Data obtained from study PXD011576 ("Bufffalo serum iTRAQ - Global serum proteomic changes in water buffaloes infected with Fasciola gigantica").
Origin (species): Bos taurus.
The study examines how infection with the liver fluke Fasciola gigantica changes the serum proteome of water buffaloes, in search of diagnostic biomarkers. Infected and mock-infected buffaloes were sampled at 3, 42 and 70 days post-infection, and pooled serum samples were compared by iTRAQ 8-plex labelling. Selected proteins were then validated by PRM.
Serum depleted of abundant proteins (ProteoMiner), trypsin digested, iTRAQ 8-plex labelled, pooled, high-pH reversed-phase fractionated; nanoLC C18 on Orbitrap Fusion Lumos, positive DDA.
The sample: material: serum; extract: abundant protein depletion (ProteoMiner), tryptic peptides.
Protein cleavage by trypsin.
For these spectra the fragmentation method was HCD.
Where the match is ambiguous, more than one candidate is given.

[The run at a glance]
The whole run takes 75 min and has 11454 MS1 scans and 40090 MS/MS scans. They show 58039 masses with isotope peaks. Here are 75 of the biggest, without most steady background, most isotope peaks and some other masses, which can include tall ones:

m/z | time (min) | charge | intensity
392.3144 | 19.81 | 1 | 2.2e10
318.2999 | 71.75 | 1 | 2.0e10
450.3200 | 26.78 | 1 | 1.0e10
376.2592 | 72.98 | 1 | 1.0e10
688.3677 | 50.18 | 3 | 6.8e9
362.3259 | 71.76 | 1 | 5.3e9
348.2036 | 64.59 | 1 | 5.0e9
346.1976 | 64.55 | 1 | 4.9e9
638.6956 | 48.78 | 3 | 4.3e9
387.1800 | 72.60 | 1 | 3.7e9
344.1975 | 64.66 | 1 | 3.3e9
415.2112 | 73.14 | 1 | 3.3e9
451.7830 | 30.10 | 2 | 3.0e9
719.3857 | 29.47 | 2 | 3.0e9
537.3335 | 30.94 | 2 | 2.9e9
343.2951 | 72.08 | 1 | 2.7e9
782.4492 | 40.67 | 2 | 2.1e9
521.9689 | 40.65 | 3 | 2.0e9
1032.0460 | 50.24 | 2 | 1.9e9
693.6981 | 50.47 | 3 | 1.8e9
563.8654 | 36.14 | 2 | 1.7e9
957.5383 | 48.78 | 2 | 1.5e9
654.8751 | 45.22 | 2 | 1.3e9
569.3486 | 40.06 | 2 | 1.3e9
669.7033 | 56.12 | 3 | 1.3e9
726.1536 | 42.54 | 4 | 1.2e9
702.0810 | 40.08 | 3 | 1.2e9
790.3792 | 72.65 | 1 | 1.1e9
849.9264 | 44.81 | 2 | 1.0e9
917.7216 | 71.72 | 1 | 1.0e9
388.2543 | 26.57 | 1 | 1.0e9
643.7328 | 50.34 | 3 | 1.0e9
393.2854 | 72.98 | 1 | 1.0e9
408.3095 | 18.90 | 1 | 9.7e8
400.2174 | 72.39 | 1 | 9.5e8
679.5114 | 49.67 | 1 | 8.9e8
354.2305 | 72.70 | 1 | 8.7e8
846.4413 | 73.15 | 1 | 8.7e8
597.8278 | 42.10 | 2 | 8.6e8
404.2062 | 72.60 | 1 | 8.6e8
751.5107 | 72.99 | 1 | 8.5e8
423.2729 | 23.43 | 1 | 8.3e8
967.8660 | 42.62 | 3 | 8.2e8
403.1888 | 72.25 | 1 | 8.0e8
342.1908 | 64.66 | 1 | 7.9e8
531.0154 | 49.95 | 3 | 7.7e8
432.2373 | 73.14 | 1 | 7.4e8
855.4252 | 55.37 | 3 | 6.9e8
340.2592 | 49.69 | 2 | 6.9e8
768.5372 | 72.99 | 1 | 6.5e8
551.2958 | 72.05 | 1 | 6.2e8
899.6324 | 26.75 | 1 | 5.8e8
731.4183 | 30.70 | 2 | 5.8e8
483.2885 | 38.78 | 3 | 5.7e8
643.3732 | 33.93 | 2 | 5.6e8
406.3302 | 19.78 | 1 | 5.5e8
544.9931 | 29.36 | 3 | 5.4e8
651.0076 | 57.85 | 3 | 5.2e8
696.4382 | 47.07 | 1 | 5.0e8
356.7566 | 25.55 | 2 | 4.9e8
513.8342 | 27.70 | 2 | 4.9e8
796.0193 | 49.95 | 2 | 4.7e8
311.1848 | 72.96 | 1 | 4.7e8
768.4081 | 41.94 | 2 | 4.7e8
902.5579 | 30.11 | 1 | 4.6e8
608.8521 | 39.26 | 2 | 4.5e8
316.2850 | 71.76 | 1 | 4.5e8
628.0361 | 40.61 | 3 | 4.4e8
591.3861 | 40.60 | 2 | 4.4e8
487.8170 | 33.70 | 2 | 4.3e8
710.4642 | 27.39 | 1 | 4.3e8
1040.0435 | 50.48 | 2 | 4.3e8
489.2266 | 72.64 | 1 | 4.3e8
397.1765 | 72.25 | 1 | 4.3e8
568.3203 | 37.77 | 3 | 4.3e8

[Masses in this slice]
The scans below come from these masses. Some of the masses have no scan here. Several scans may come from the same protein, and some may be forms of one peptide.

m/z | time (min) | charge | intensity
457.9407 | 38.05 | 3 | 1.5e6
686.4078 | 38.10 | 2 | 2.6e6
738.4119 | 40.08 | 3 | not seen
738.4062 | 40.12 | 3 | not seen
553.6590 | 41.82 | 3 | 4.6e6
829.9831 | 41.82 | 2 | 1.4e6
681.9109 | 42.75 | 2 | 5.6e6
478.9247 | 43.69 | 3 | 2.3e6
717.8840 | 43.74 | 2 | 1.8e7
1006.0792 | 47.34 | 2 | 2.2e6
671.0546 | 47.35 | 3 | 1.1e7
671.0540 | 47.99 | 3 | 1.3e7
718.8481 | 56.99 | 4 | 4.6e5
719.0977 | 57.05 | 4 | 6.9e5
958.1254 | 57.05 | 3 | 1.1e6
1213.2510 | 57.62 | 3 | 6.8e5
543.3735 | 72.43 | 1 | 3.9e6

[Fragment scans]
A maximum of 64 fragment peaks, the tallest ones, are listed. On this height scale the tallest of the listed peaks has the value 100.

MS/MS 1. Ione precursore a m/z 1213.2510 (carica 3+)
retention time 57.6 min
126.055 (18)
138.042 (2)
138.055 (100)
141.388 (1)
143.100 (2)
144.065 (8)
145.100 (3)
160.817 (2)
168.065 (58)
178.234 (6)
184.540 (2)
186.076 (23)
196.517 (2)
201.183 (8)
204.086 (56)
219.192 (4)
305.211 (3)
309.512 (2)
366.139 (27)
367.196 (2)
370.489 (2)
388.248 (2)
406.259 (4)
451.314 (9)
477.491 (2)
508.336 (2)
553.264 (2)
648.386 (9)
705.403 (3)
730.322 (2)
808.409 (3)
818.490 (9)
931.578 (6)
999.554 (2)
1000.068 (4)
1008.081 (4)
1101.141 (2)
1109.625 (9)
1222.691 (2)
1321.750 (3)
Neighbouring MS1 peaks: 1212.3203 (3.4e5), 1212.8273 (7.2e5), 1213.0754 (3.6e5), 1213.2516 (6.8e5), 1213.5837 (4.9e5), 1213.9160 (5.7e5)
Fragment matches: {"138.055": "ox HexNAc fragment", "168.065": "ox HexNAc-2H2O", "204.086": "ox HexNAc", "366.139": "ox HexHexNAc", "186.076": "ox HexNAc-H2O", "818.490": "b5", "1109.625": "Y1 2+", "451.314": "y1", "648.386": "b3", "144.065": "ox HexNAc fragment", "931.578": "b6", "406.259": "b1", "1008.081": "Y0 2+", "305.211": "tag ion", "1321.750": "b9", "705.403": "b4", "1222.691": "b8"}
Candidate peptides:
- [iTRAQ8plex]-TLEGILYQVEN[Glycan:HexNAc4Hex5]K[iTRAQ8plex] (confidence 90%)
Protein: Fibrinogen gamma-B chain (FGG, P12799, Bos taurus)

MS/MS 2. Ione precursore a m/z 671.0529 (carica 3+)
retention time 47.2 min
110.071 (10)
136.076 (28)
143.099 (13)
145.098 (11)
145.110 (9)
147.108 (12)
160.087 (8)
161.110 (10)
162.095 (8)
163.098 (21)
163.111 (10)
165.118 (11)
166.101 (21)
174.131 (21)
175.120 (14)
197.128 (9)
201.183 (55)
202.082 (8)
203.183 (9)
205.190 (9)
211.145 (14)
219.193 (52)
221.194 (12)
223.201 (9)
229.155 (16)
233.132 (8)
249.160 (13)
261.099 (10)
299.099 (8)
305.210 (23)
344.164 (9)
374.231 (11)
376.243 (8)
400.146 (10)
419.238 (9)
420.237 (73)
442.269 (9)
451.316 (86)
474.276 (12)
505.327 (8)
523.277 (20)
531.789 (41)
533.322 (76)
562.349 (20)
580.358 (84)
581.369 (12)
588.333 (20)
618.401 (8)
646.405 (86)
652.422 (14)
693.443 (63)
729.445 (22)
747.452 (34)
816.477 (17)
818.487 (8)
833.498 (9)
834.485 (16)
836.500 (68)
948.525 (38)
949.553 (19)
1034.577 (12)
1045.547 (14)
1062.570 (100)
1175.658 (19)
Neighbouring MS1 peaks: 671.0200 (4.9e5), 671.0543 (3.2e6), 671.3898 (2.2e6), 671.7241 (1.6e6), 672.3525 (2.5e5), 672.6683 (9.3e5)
Fragment matches: {"1062.570": "b7", "451.316": "y1", "646.405": "b3", "533.322": "b2", "420.237": "b1", "836.500": "y4", "693.443": "y3", "948.525": "b6", "747.452": "b4", "305.210": "tag ion", "729.445": "b4-H2O", "1175.658": "b8", "816.477": "b5-H2O", "834.485": "b5", "1045.547": "b7-NH3", "1034.577": "a7", "818.487": "y4-H2O", "202.082": "int(SN)", "505.327": "a2"}
Candidate peptides:
- [iTRAQ8plex]-DILTSNNIE[Methyl]VE[Methyl]K[iTRAQ8plex] (confidence 90%)
Protein: Apolipoprotein D (APOD, Q32KY0, Bos taurus)

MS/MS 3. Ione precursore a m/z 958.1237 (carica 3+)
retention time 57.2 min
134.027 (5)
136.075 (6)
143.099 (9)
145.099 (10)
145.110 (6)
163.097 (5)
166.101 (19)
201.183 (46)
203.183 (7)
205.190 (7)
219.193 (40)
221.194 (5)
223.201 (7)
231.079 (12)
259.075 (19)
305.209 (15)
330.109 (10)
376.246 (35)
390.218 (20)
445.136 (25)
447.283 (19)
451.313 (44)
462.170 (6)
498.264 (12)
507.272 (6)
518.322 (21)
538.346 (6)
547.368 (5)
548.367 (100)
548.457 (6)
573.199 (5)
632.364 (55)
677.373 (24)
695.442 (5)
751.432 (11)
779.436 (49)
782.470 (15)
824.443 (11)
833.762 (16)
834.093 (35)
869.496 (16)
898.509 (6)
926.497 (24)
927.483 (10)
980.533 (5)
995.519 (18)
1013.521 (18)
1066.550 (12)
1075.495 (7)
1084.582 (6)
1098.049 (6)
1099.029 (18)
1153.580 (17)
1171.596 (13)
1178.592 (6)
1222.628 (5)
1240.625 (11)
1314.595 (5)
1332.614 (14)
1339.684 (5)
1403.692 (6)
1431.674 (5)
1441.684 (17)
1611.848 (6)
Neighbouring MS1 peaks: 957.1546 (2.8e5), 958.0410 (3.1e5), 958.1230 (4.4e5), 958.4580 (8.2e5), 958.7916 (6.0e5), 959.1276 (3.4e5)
Fragment matches: {"548.367": "y2", "632.364": "b4", "779.436": "b5", "451.313": "y1", "376.246": "b1", "445.136": "int(PC[+58.0055]AD)", "926.497": "b6", "518.322": "b3", "259.075": "int(PC[+58.0055])", "447.283": "b2", "995.519": "b7-H2O", "1013.521": "b7", "1153.580": "b9-H2O", "1441.684": "y10", "869.496": "y5", "782.470": "y4", "305.209": "tag ion", "1332.614": "b10", "1171.596": "b9", "231.079": "int(PC[+58.0055]-CO)", "1066.550": "b8-H2O", "751.432": "a5", "330.109": "int(PC[+58.0055]A)", "1403.692": "a11", "1084.582": "b8", "1431.674": "b11", "980.533": "y6-NH3", "1314.595": "b10-H2O", "695.442": "y3"}
Candidate peptides:
- [+304.2054]-AAANFFSASC[+58.0055]VPC[+58.0055]ADQSSFPK[+304.2054] (confidence 90%)
Protein: Serotransferrin (TF, Q29443, Bos taurus)

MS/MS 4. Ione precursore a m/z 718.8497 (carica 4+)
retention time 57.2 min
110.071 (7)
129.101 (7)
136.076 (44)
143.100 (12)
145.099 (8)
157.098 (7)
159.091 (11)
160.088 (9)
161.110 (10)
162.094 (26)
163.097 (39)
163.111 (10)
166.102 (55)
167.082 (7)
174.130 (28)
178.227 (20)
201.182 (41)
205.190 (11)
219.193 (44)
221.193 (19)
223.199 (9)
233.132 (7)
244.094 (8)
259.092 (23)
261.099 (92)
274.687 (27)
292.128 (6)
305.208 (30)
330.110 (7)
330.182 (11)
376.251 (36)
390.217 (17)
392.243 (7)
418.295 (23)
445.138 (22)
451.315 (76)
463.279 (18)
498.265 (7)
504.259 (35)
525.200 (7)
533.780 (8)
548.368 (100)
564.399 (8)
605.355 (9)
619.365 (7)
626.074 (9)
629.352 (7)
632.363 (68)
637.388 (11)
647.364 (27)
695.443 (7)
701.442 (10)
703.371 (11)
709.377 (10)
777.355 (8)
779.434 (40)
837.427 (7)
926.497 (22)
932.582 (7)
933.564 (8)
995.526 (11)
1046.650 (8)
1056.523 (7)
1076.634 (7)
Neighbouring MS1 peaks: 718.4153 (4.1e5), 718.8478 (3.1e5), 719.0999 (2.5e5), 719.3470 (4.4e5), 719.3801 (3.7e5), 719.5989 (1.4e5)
Same neutral mass as scan 3, in a different charge state and at about the same time. Recurring here: that scan's b1, b4, b5, b6, y1, y2 and y3.
Fragment matches: {"548.368": "y2", "451.315": "y1", "632.363": "b4", "779.434": "b5", "376.251": "b1", "305.208": "tag ion", "274.687": "y2 2+", "445.138": "int(PC[+58.0055]AD)", "926.497": "b6", "995.526": "b7-H2O", "330.110": "int(PC[+58.0055]A)", "695.443": "y3"}
Candidate peptides:
- [+304.2054]-AAANFFSASC[+58.0055]VPC[+58.0055]ADQSSFPK[+304.2054] (confidence 90%)
Protein: Serotransferrin (TF, Q29443, Bos taurus)

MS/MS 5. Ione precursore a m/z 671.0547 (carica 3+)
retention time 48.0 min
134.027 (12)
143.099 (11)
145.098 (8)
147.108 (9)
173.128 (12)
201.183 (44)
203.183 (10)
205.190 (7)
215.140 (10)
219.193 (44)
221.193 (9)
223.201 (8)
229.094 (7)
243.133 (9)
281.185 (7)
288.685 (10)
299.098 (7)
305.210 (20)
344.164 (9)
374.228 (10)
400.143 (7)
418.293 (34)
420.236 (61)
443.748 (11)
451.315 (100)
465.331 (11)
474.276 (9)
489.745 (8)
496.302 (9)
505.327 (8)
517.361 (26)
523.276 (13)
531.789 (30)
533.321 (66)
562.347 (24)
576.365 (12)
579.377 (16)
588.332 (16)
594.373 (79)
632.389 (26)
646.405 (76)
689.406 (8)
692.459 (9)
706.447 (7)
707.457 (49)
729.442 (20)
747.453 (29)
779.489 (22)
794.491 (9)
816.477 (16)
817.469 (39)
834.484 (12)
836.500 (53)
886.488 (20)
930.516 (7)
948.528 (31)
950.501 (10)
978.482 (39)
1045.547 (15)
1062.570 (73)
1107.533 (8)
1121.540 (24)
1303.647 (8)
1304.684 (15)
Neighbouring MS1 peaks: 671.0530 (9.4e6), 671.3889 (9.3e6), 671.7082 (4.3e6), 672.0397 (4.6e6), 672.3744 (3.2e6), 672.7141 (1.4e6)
Fragment matches: none made
Candidate peptides: unidentified

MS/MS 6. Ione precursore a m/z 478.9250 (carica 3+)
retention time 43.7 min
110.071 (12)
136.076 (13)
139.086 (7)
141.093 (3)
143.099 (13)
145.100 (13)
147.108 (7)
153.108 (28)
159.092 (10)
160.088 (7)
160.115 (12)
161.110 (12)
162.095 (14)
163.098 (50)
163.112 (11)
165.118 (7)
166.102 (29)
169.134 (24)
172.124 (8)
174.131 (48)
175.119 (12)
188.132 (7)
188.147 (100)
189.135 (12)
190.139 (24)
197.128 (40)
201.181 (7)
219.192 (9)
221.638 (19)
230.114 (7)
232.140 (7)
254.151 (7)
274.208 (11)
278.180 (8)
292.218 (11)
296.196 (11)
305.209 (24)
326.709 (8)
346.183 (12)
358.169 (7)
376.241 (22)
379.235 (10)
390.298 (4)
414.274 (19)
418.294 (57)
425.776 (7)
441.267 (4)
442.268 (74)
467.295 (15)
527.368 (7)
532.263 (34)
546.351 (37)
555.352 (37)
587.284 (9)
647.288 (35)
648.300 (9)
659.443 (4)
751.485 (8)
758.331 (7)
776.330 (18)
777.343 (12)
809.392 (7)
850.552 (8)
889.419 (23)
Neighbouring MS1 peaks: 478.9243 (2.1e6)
Fragment matches: {"418.294": "b1", "546.351": "b2", "647.288": "y5", "532.263": "y4", "305.209": "tag ion", "889.419": "y7", "776.330": "y6", "175.119": "y1", "346.183": "y3", "159.092": "immonium W", "758.331": "y6-H2O", "232.140": "y2", "390.298": "a1", "659.443": "b3"}
Candidate peptides:
- [iTRAQ8plex]-IQLEDWNGR (confidence 99%)
Protein: Fibrinogen gamma-B chain (FGG, P12799, Bos taurus)

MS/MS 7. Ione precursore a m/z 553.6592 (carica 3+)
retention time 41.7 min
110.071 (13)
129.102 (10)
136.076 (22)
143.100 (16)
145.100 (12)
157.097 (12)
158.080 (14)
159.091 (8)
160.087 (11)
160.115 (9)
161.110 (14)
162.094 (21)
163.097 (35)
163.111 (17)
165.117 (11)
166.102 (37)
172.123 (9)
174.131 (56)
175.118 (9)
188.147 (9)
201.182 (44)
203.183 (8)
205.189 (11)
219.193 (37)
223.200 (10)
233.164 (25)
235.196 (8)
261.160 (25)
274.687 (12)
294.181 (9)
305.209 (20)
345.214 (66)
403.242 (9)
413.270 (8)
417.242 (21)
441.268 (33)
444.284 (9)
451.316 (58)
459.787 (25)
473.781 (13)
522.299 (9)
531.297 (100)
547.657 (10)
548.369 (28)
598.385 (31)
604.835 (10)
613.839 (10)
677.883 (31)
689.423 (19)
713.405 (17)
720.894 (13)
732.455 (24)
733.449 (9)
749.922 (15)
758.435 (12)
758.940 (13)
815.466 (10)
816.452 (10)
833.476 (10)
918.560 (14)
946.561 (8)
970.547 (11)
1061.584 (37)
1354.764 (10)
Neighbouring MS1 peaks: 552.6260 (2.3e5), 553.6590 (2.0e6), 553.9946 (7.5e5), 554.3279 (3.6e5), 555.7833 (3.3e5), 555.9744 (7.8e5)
Fragment matches: {"531.297": "b7 2+", "345.214": "b3 2+", "451.316": "y1", "1061.584": "b7", "598.385": "y2", "417.242": "b5 2+", "305.209": "tag ion", "689.423": "b3", "713.405": "y3", "918.560": "a6", "473.781": "b6 2+", "970.547": "y6", "833.476": "b5", "816.452": "b5-NH3", "604.835": "b8 2+", "547.657": "prec-H2O 3+", "815.466": "b5-H2O", "946.561": "b6"}
Candidate peptides:
- [iTRAQ8plex]-RLDGSLDFK[iTRAQ8plex] (confidence 99%)
Protein: Fibrinogen gamma-B chain (FGG, P12799, Bos taurus)

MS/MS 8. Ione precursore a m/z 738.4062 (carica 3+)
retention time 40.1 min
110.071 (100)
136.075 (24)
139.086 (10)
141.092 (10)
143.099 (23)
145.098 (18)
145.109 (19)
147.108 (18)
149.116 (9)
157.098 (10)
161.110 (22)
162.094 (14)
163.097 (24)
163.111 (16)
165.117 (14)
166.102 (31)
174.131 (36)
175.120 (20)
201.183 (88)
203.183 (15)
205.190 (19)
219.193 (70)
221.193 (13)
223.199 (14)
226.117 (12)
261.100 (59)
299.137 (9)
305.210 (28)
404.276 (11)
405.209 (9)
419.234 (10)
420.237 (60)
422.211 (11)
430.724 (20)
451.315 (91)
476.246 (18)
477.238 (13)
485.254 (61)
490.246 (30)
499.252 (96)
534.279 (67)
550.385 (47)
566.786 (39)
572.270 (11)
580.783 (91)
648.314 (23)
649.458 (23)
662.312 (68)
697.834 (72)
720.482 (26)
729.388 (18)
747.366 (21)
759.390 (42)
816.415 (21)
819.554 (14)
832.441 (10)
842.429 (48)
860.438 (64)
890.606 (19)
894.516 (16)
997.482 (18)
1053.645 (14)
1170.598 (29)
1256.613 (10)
Fragment matches: {"110.071": "immonium H", "499.252": "b6 2+", "451.315": "y1", "580.783": "b7 2+", "697.834": "b9 2+", "662.312": "b8 2+", "534.279": "b2", "860.438": "b5", "420.237": "b1", "842.429": "b5-H2O", "550.385": "y2", "759.390": "b4", "490.246": "b6-H2O 2+", "305.210": "tag ion", "720.482": "y4", "136.075": "immonium Y", "649.458": "y3", "747.366": "b10 2+", "1053.645": "y7", "819.554": "y5", "226.117": "int(PQ)", "572.270": "b7-NH3 2+", "832.441": "a5", "405.209": "int(YAVA)"}
Candidate peptides:
- [iTRAQ8plex]-DNPQTHYYAVAVVK[iTRAQ8plex] (confidence 99%)
Protein: Serotransferrin (TF, Q29443, Bos taurus)

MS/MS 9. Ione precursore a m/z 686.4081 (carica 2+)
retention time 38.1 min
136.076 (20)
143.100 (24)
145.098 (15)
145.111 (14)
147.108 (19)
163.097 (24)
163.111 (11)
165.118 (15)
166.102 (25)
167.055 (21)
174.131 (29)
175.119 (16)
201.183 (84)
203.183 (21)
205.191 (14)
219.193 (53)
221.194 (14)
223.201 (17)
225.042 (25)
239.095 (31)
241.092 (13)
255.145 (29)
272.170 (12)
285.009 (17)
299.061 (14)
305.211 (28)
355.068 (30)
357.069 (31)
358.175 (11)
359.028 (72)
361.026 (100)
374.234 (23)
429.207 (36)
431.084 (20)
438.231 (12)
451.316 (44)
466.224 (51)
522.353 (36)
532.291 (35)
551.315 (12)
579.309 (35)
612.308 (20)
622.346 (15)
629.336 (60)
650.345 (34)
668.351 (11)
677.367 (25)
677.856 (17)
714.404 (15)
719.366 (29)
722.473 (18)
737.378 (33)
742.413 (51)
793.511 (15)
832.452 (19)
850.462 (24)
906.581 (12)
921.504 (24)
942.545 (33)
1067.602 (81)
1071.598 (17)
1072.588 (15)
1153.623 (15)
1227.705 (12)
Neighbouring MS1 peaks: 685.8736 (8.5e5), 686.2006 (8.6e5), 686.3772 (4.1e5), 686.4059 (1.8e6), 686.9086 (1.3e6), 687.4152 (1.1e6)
Fragment matches: {"466.224": "b1", "451.316": "y1", "522.353": "y2", "579.309": "b2", "650.345": "b3", "737.378": "b4", "719.366": "b4-H2O", "305.211": "tag ion", "921.504": "b6", "850.462": "b5", "832.452": "b5-H2O", "722.473": "y4", "793.511": "y5", "622.346": "a3", "551.315": "a2", "906.581": "y6", "438.231": "a1"}
Candidate peptides:
- [+304.2054]-C[+58.0055]LASIAK[+304.2054] (confidence 90%)
Protein: Serotransferrin (TF, Q29443, Bos taurus)

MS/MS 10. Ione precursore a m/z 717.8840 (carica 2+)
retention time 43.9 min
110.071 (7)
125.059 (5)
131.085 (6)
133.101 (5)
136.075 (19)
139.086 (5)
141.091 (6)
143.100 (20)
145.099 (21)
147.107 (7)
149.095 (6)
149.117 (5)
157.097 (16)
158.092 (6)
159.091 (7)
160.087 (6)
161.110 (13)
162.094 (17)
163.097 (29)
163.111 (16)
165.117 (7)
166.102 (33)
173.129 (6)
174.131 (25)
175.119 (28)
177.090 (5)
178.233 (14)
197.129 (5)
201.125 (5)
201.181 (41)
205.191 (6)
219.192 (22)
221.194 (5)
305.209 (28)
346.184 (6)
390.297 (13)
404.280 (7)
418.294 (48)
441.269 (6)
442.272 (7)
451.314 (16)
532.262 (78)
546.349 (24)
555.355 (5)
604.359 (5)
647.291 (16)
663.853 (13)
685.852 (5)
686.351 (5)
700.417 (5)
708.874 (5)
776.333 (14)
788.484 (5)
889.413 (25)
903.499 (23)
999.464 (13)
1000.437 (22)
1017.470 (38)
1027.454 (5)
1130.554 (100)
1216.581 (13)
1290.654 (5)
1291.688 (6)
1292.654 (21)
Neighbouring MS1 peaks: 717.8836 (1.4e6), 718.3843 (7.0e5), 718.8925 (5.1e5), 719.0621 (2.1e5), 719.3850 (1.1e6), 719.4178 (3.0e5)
Same neutral mass as scan 6, at another charge and at about the same time. Recurring here: scan 6's b1, b2, y1, y3, y4, y5, y6 and y7.
Fragment matches: {"532.262": "y4", "418.294": "b1", "1017.470": "y8", "175.119": "y1", "889.413": "y7", "546.349": "b2", "903.499": "b5", "1000.437": "y8-NH3", "647.291": "y5", "776.333": "y6", "999.464": "y8-H2O", "390.297": "a1", "159.091": "immonium W", "158.092": "y1-NH3", "346.184": "y3", "788.484": "b4", "708.874": "prec-H2O 2+"}
Candidate peptides:
- [iTRAQ8plex]-IQLEDWNGR (confidence 99%)
Protein: Fibrinogen gamma-B chain (FGG, P12799, Bos taurus)

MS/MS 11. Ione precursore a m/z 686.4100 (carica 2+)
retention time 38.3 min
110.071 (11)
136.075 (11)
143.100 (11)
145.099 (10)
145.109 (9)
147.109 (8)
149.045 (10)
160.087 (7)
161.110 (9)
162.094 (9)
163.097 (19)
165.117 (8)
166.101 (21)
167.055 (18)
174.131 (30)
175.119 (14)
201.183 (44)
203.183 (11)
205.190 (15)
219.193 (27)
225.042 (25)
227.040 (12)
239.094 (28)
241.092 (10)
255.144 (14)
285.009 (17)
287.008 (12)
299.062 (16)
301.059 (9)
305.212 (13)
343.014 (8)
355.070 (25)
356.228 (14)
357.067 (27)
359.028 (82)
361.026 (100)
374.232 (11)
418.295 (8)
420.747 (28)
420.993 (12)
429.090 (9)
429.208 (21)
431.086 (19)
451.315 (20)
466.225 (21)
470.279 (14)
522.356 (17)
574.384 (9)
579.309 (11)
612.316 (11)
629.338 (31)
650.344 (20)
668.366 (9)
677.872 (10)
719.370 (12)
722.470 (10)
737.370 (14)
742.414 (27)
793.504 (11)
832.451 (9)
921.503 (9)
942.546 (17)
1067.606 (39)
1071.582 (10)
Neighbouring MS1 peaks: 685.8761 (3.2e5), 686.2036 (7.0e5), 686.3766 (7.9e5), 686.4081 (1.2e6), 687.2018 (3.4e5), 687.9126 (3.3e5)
The same precursor as scan 9 and at about the same time. Shared peaks include that scan's b2, b3, b4, b6, y1, y2, y4 and y5.
Fragment matches: {"466.225": "b1", "650.344": "b3", "451.315": "y1", "522.356": "y2", "737.370": "b4", "305.212": "tag ion", "719.370": "b4-H2O", "793.504": "y5", "579.309": "b2", "722.470": "y4", "921.503": "b6", "832.451": "b5-H2O"}
Candidate peptides:
- [+304.2054]-C[+58.0055]LASIAK[+304.2054] (confidence 90%)
Protein: Serotransferrin (TF, Q29443, Bos taurus)

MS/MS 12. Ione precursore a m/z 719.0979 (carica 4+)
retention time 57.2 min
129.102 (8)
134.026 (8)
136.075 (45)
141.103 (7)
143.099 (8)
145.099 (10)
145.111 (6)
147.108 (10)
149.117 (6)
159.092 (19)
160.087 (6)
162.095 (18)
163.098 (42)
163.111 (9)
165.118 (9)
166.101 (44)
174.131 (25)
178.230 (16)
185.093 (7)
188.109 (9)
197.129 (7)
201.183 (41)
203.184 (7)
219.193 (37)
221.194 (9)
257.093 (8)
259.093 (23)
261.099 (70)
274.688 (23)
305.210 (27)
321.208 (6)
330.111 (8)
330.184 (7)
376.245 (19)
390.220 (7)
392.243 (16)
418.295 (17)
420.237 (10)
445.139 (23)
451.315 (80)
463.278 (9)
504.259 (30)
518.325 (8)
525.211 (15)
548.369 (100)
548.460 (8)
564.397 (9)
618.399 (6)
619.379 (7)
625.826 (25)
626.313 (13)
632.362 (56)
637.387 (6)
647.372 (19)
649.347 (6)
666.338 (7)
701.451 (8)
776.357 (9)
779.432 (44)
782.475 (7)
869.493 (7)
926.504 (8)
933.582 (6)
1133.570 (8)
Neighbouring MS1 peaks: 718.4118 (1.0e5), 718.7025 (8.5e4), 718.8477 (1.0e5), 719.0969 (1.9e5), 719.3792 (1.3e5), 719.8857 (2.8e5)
Fragment matches: {"548.369": "y2", "451.315": "y1", "632.362": "b4", "779.432": "b5", "305.210": "tag ion", "445.139": "int(PC[+58.0055]AD)", "274.688": "y2 2+", "376.245": "b1", "518.325": "b3", "926.504": "b6", "330.111": "int(PC[+58.0055]A)", "869.493": "y5", "782.475": "y4"}
Candidate peptides:
- [+304.2054]-AAANFFSASC[+58.0055]VPC[+58.0055]ADQSSFPK[+304.2054] selected as M+1 (confidence 90%)
Protein: Serotransferrin (TF, Q29443, Bos taurus)

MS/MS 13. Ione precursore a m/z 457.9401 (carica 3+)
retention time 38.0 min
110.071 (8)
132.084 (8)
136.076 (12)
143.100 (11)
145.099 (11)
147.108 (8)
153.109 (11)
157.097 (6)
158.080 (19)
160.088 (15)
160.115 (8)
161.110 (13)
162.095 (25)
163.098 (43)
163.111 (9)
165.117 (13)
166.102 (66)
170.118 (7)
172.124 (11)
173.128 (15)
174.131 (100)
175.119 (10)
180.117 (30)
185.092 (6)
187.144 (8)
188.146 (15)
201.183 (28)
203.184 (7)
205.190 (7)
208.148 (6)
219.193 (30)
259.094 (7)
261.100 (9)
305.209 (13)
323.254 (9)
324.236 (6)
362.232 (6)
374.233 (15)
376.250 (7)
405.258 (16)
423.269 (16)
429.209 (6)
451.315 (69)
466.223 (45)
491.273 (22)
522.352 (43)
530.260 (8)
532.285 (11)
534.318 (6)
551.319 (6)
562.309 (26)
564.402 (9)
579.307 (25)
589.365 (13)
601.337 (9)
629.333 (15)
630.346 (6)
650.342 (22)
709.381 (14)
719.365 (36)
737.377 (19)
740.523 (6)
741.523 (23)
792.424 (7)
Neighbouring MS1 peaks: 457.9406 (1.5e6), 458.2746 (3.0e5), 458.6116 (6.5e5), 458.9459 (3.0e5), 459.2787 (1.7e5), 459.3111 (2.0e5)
Same neutral mass as scan 9, in a different charge state and at about the same time. Shared peaks include that scan's b1, b2, b3, b4, y1 and y2.
Fragment matches: {"451.315": "y1", "466.223": "b1", "522.352": "y2", "719.365": "b4-H2O", "579.307": "b2", "650.342": "b3", "737.377": "b4", "709.381": "a4", "305.209": "tag ion"}
Candidate peptides:
- [+304.2054]-C[+58.0055]LASIAK[+304.2054] (confidence 90%)
Protein: Serotransferrin (TF, Q29443, Bos taurus)

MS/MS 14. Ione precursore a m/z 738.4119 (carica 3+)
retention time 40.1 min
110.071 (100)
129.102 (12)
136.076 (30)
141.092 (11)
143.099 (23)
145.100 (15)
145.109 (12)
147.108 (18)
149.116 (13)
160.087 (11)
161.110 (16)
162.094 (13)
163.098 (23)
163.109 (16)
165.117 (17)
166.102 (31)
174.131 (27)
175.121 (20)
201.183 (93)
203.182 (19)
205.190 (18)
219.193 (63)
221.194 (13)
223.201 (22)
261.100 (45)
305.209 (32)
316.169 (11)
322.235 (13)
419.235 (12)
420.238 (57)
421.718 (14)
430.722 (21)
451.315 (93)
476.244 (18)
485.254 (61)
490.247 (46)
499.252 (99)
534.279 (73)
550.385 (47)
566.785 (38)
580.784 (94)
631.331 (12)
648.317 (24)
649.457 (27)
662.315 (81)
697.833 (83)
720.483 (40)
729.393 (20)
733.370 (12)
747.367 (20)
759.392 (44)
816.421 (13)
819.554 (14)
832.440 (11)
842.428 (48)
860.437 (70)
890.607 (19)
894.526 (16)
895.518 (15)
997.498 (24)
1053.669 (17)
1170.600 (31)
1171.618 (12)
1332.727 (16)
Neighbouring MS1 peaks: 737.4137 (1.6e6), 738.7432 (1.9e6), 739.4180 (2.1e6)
Same precursor as scan 8 and at about the same time. The peaks in common include scan 8's b8 2+, b9 2+, b10 2+, y1, y2, y3, y4 and y5.
Fragment matches: {"110.071": "immonium H", "499.252": "b6 2+", "580.784": "b7 2+", "451.315": "y1", "697.833": "b9 2+", "662.315": "b8 2+", "534.279": "b2", "860.437": "b5", "420.238": "b1", "842.428": "b5-H2O", "550.385": "y2", "490.247": "b6-H2O 2+", "759.392": "b4", "720.483": "y4", "305.209": "tag ion", "136.076": "immonium Y", "649.457": "y3", "997.498": "b6", "747.367": "b10 2+", "819.554": "y5", "631.331": "b3", "832.440": "a5"}
Candidate peptides:
- [iTRAQ8plex]-DNPQTHYYAVAVVK[iTRAQ8plex] (confidence 99%)
Protein: Serotransferrin (TF, Q29443, Bos taurus)

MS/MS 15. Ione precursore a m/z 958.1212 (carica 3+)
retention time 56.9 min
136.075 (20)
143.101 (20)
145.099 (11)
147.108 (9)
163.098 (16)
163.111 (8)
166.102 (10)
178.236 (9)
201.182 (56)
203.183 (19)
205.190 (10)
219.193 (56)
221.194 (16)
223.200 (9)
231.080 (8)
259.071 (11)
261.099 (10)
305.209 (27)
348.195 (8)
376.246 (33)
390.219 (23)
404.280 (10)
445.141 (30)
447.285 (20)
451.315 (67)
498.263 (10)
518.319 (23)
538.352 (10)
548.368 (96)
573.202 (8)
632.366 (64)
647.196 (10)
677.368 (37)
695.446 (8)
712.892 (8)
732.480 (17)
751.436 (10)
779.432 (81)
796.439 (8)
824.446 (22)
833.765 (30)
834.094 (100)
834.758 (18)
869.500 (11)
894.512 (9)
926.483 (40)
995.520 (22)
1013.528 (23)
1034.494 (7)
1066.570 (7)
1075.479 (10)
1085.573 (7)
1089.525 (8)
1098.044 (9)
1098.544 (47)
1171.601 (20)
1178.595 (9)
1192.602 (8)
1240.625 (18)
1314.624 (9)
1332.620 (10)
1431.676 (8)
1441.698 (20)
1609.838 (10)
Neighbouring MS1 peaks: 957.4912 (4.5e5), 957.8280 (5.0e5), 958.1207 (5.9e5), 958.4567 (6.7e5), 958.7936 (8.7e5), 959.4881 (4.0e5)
The same precursor as scan 3 and at about the same time. Recurring here: scan 3's b9, b10, b11, y1, y2, y3, y5 and y10.
Fragment matches: {"548.368": "y2", "779.432": "b5", "451.315": "y1", "632.366": "b4", "376.246": "b1", "305.209": "tag ion", "1013.528": "b7", "518.319": "b3", "995.520": "b7-H2O", "1441.698": "y10", "1171.601": "b9", "447.285": "b2", "869.500": "y5", "1332.620": "b10", "751.436": "a5", "1314.624": "b10-H2O", "1431.676": "b11", "695.446": "y3", "1066.570": "b8-H2O"}
Candidate peptides:
- [+304.2054]-AAANFFSASC[+58.0055]VPC[+58.0055]ADQSSFPK[+304.2054] (confidence 90%)
Protein: Serotransferrin (TF, Q29443, Bos taurus)

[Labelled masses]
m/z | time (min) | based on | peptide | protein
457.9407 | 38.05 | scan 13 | [+304.2054]-C[+58.0055]LASIAK[+304.2054] | TF
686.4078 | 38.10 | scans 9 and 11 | [+304.2054]-C[+58.0055]LASIAK[+304.2054] | TF
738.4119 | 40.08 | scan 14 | [iTRAQ8plex]-DNPQTHYYAVAVVK[iTRAQ8plex] | TF
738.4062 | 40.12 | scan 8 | [iTRAQ8plex]-DNPQTHYYAVAVVK[iTRAQ8plex] | TF
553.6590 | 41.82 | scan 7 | [iTRAQ8plex]-RLDGSLDFK[iTRAQ8plex] | FGG
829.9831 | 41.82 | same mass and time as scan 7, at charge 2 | [iTRAQ8plex]-RLDGSLDFK[iTRAQ8plex] | FGG
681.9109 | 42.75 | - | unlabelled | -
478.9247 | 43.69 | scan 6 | [iTRAQ8plex]-IQLEDWNGR | FGG
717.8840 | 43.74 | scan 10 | [iTRAQ8plex]-IQLEDWNGR | FGG
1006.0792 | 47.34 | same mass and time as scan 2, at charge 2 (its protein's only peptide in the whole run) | [iTRAQ8plex]-DILTSNNIE[Methyl]VE[Methyl]K[iTRAQ8plex] | APOD (rests on one peptide)
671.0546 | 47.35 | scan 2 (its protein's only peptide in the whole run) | [iTRAQ8plex]-DILTSNNIE[Methyl]VE[Methyl]K[iTRAQ8plex] | APOD (rests on one peptide)
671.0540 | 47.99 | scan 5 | unlabelled | -
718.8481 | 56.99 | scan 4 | [+304.2054]-AAANFFSASC[+58.0055]VPC[+58.0055]ADQSSFPK[+304.2054] | TF
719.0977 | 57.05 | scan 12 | [+304.2054]-AAANFFSASC[+58.0055]VPC[+58.0055]ADQSSFPK[+304.2054] selected as M+1 | TF
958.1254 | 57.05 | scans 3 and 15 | [+304.2054]-AAANFFSASC[+58.0055]VPC[+58.0055]ADQSSFPK[+304.2054] | TF
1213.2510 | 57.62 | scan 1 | [iTRAQ8plex]-TLEGILYQVEN[Glycan:HexNAc4Hex5]K[iTRAQ8plex] | FGG
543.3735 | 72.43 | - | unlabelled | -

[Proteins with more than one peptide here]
- Scans 1, 6, 7 and 10: 3 peptides of Fibrinogen gamma-B chain (FGG, P12799, Bos taurus). These scans cover residues 66-77, 220-228 and 273-281 of its 444 residues.
- Scans 3, 4, 8, 9, 11, 12, 13, 14 and 15: 3 peptides of Serotransferrin (TF, Q29443, Bos taurus). These scans cover residues 107-120, 167-187 and 663-669 of its 704 residues.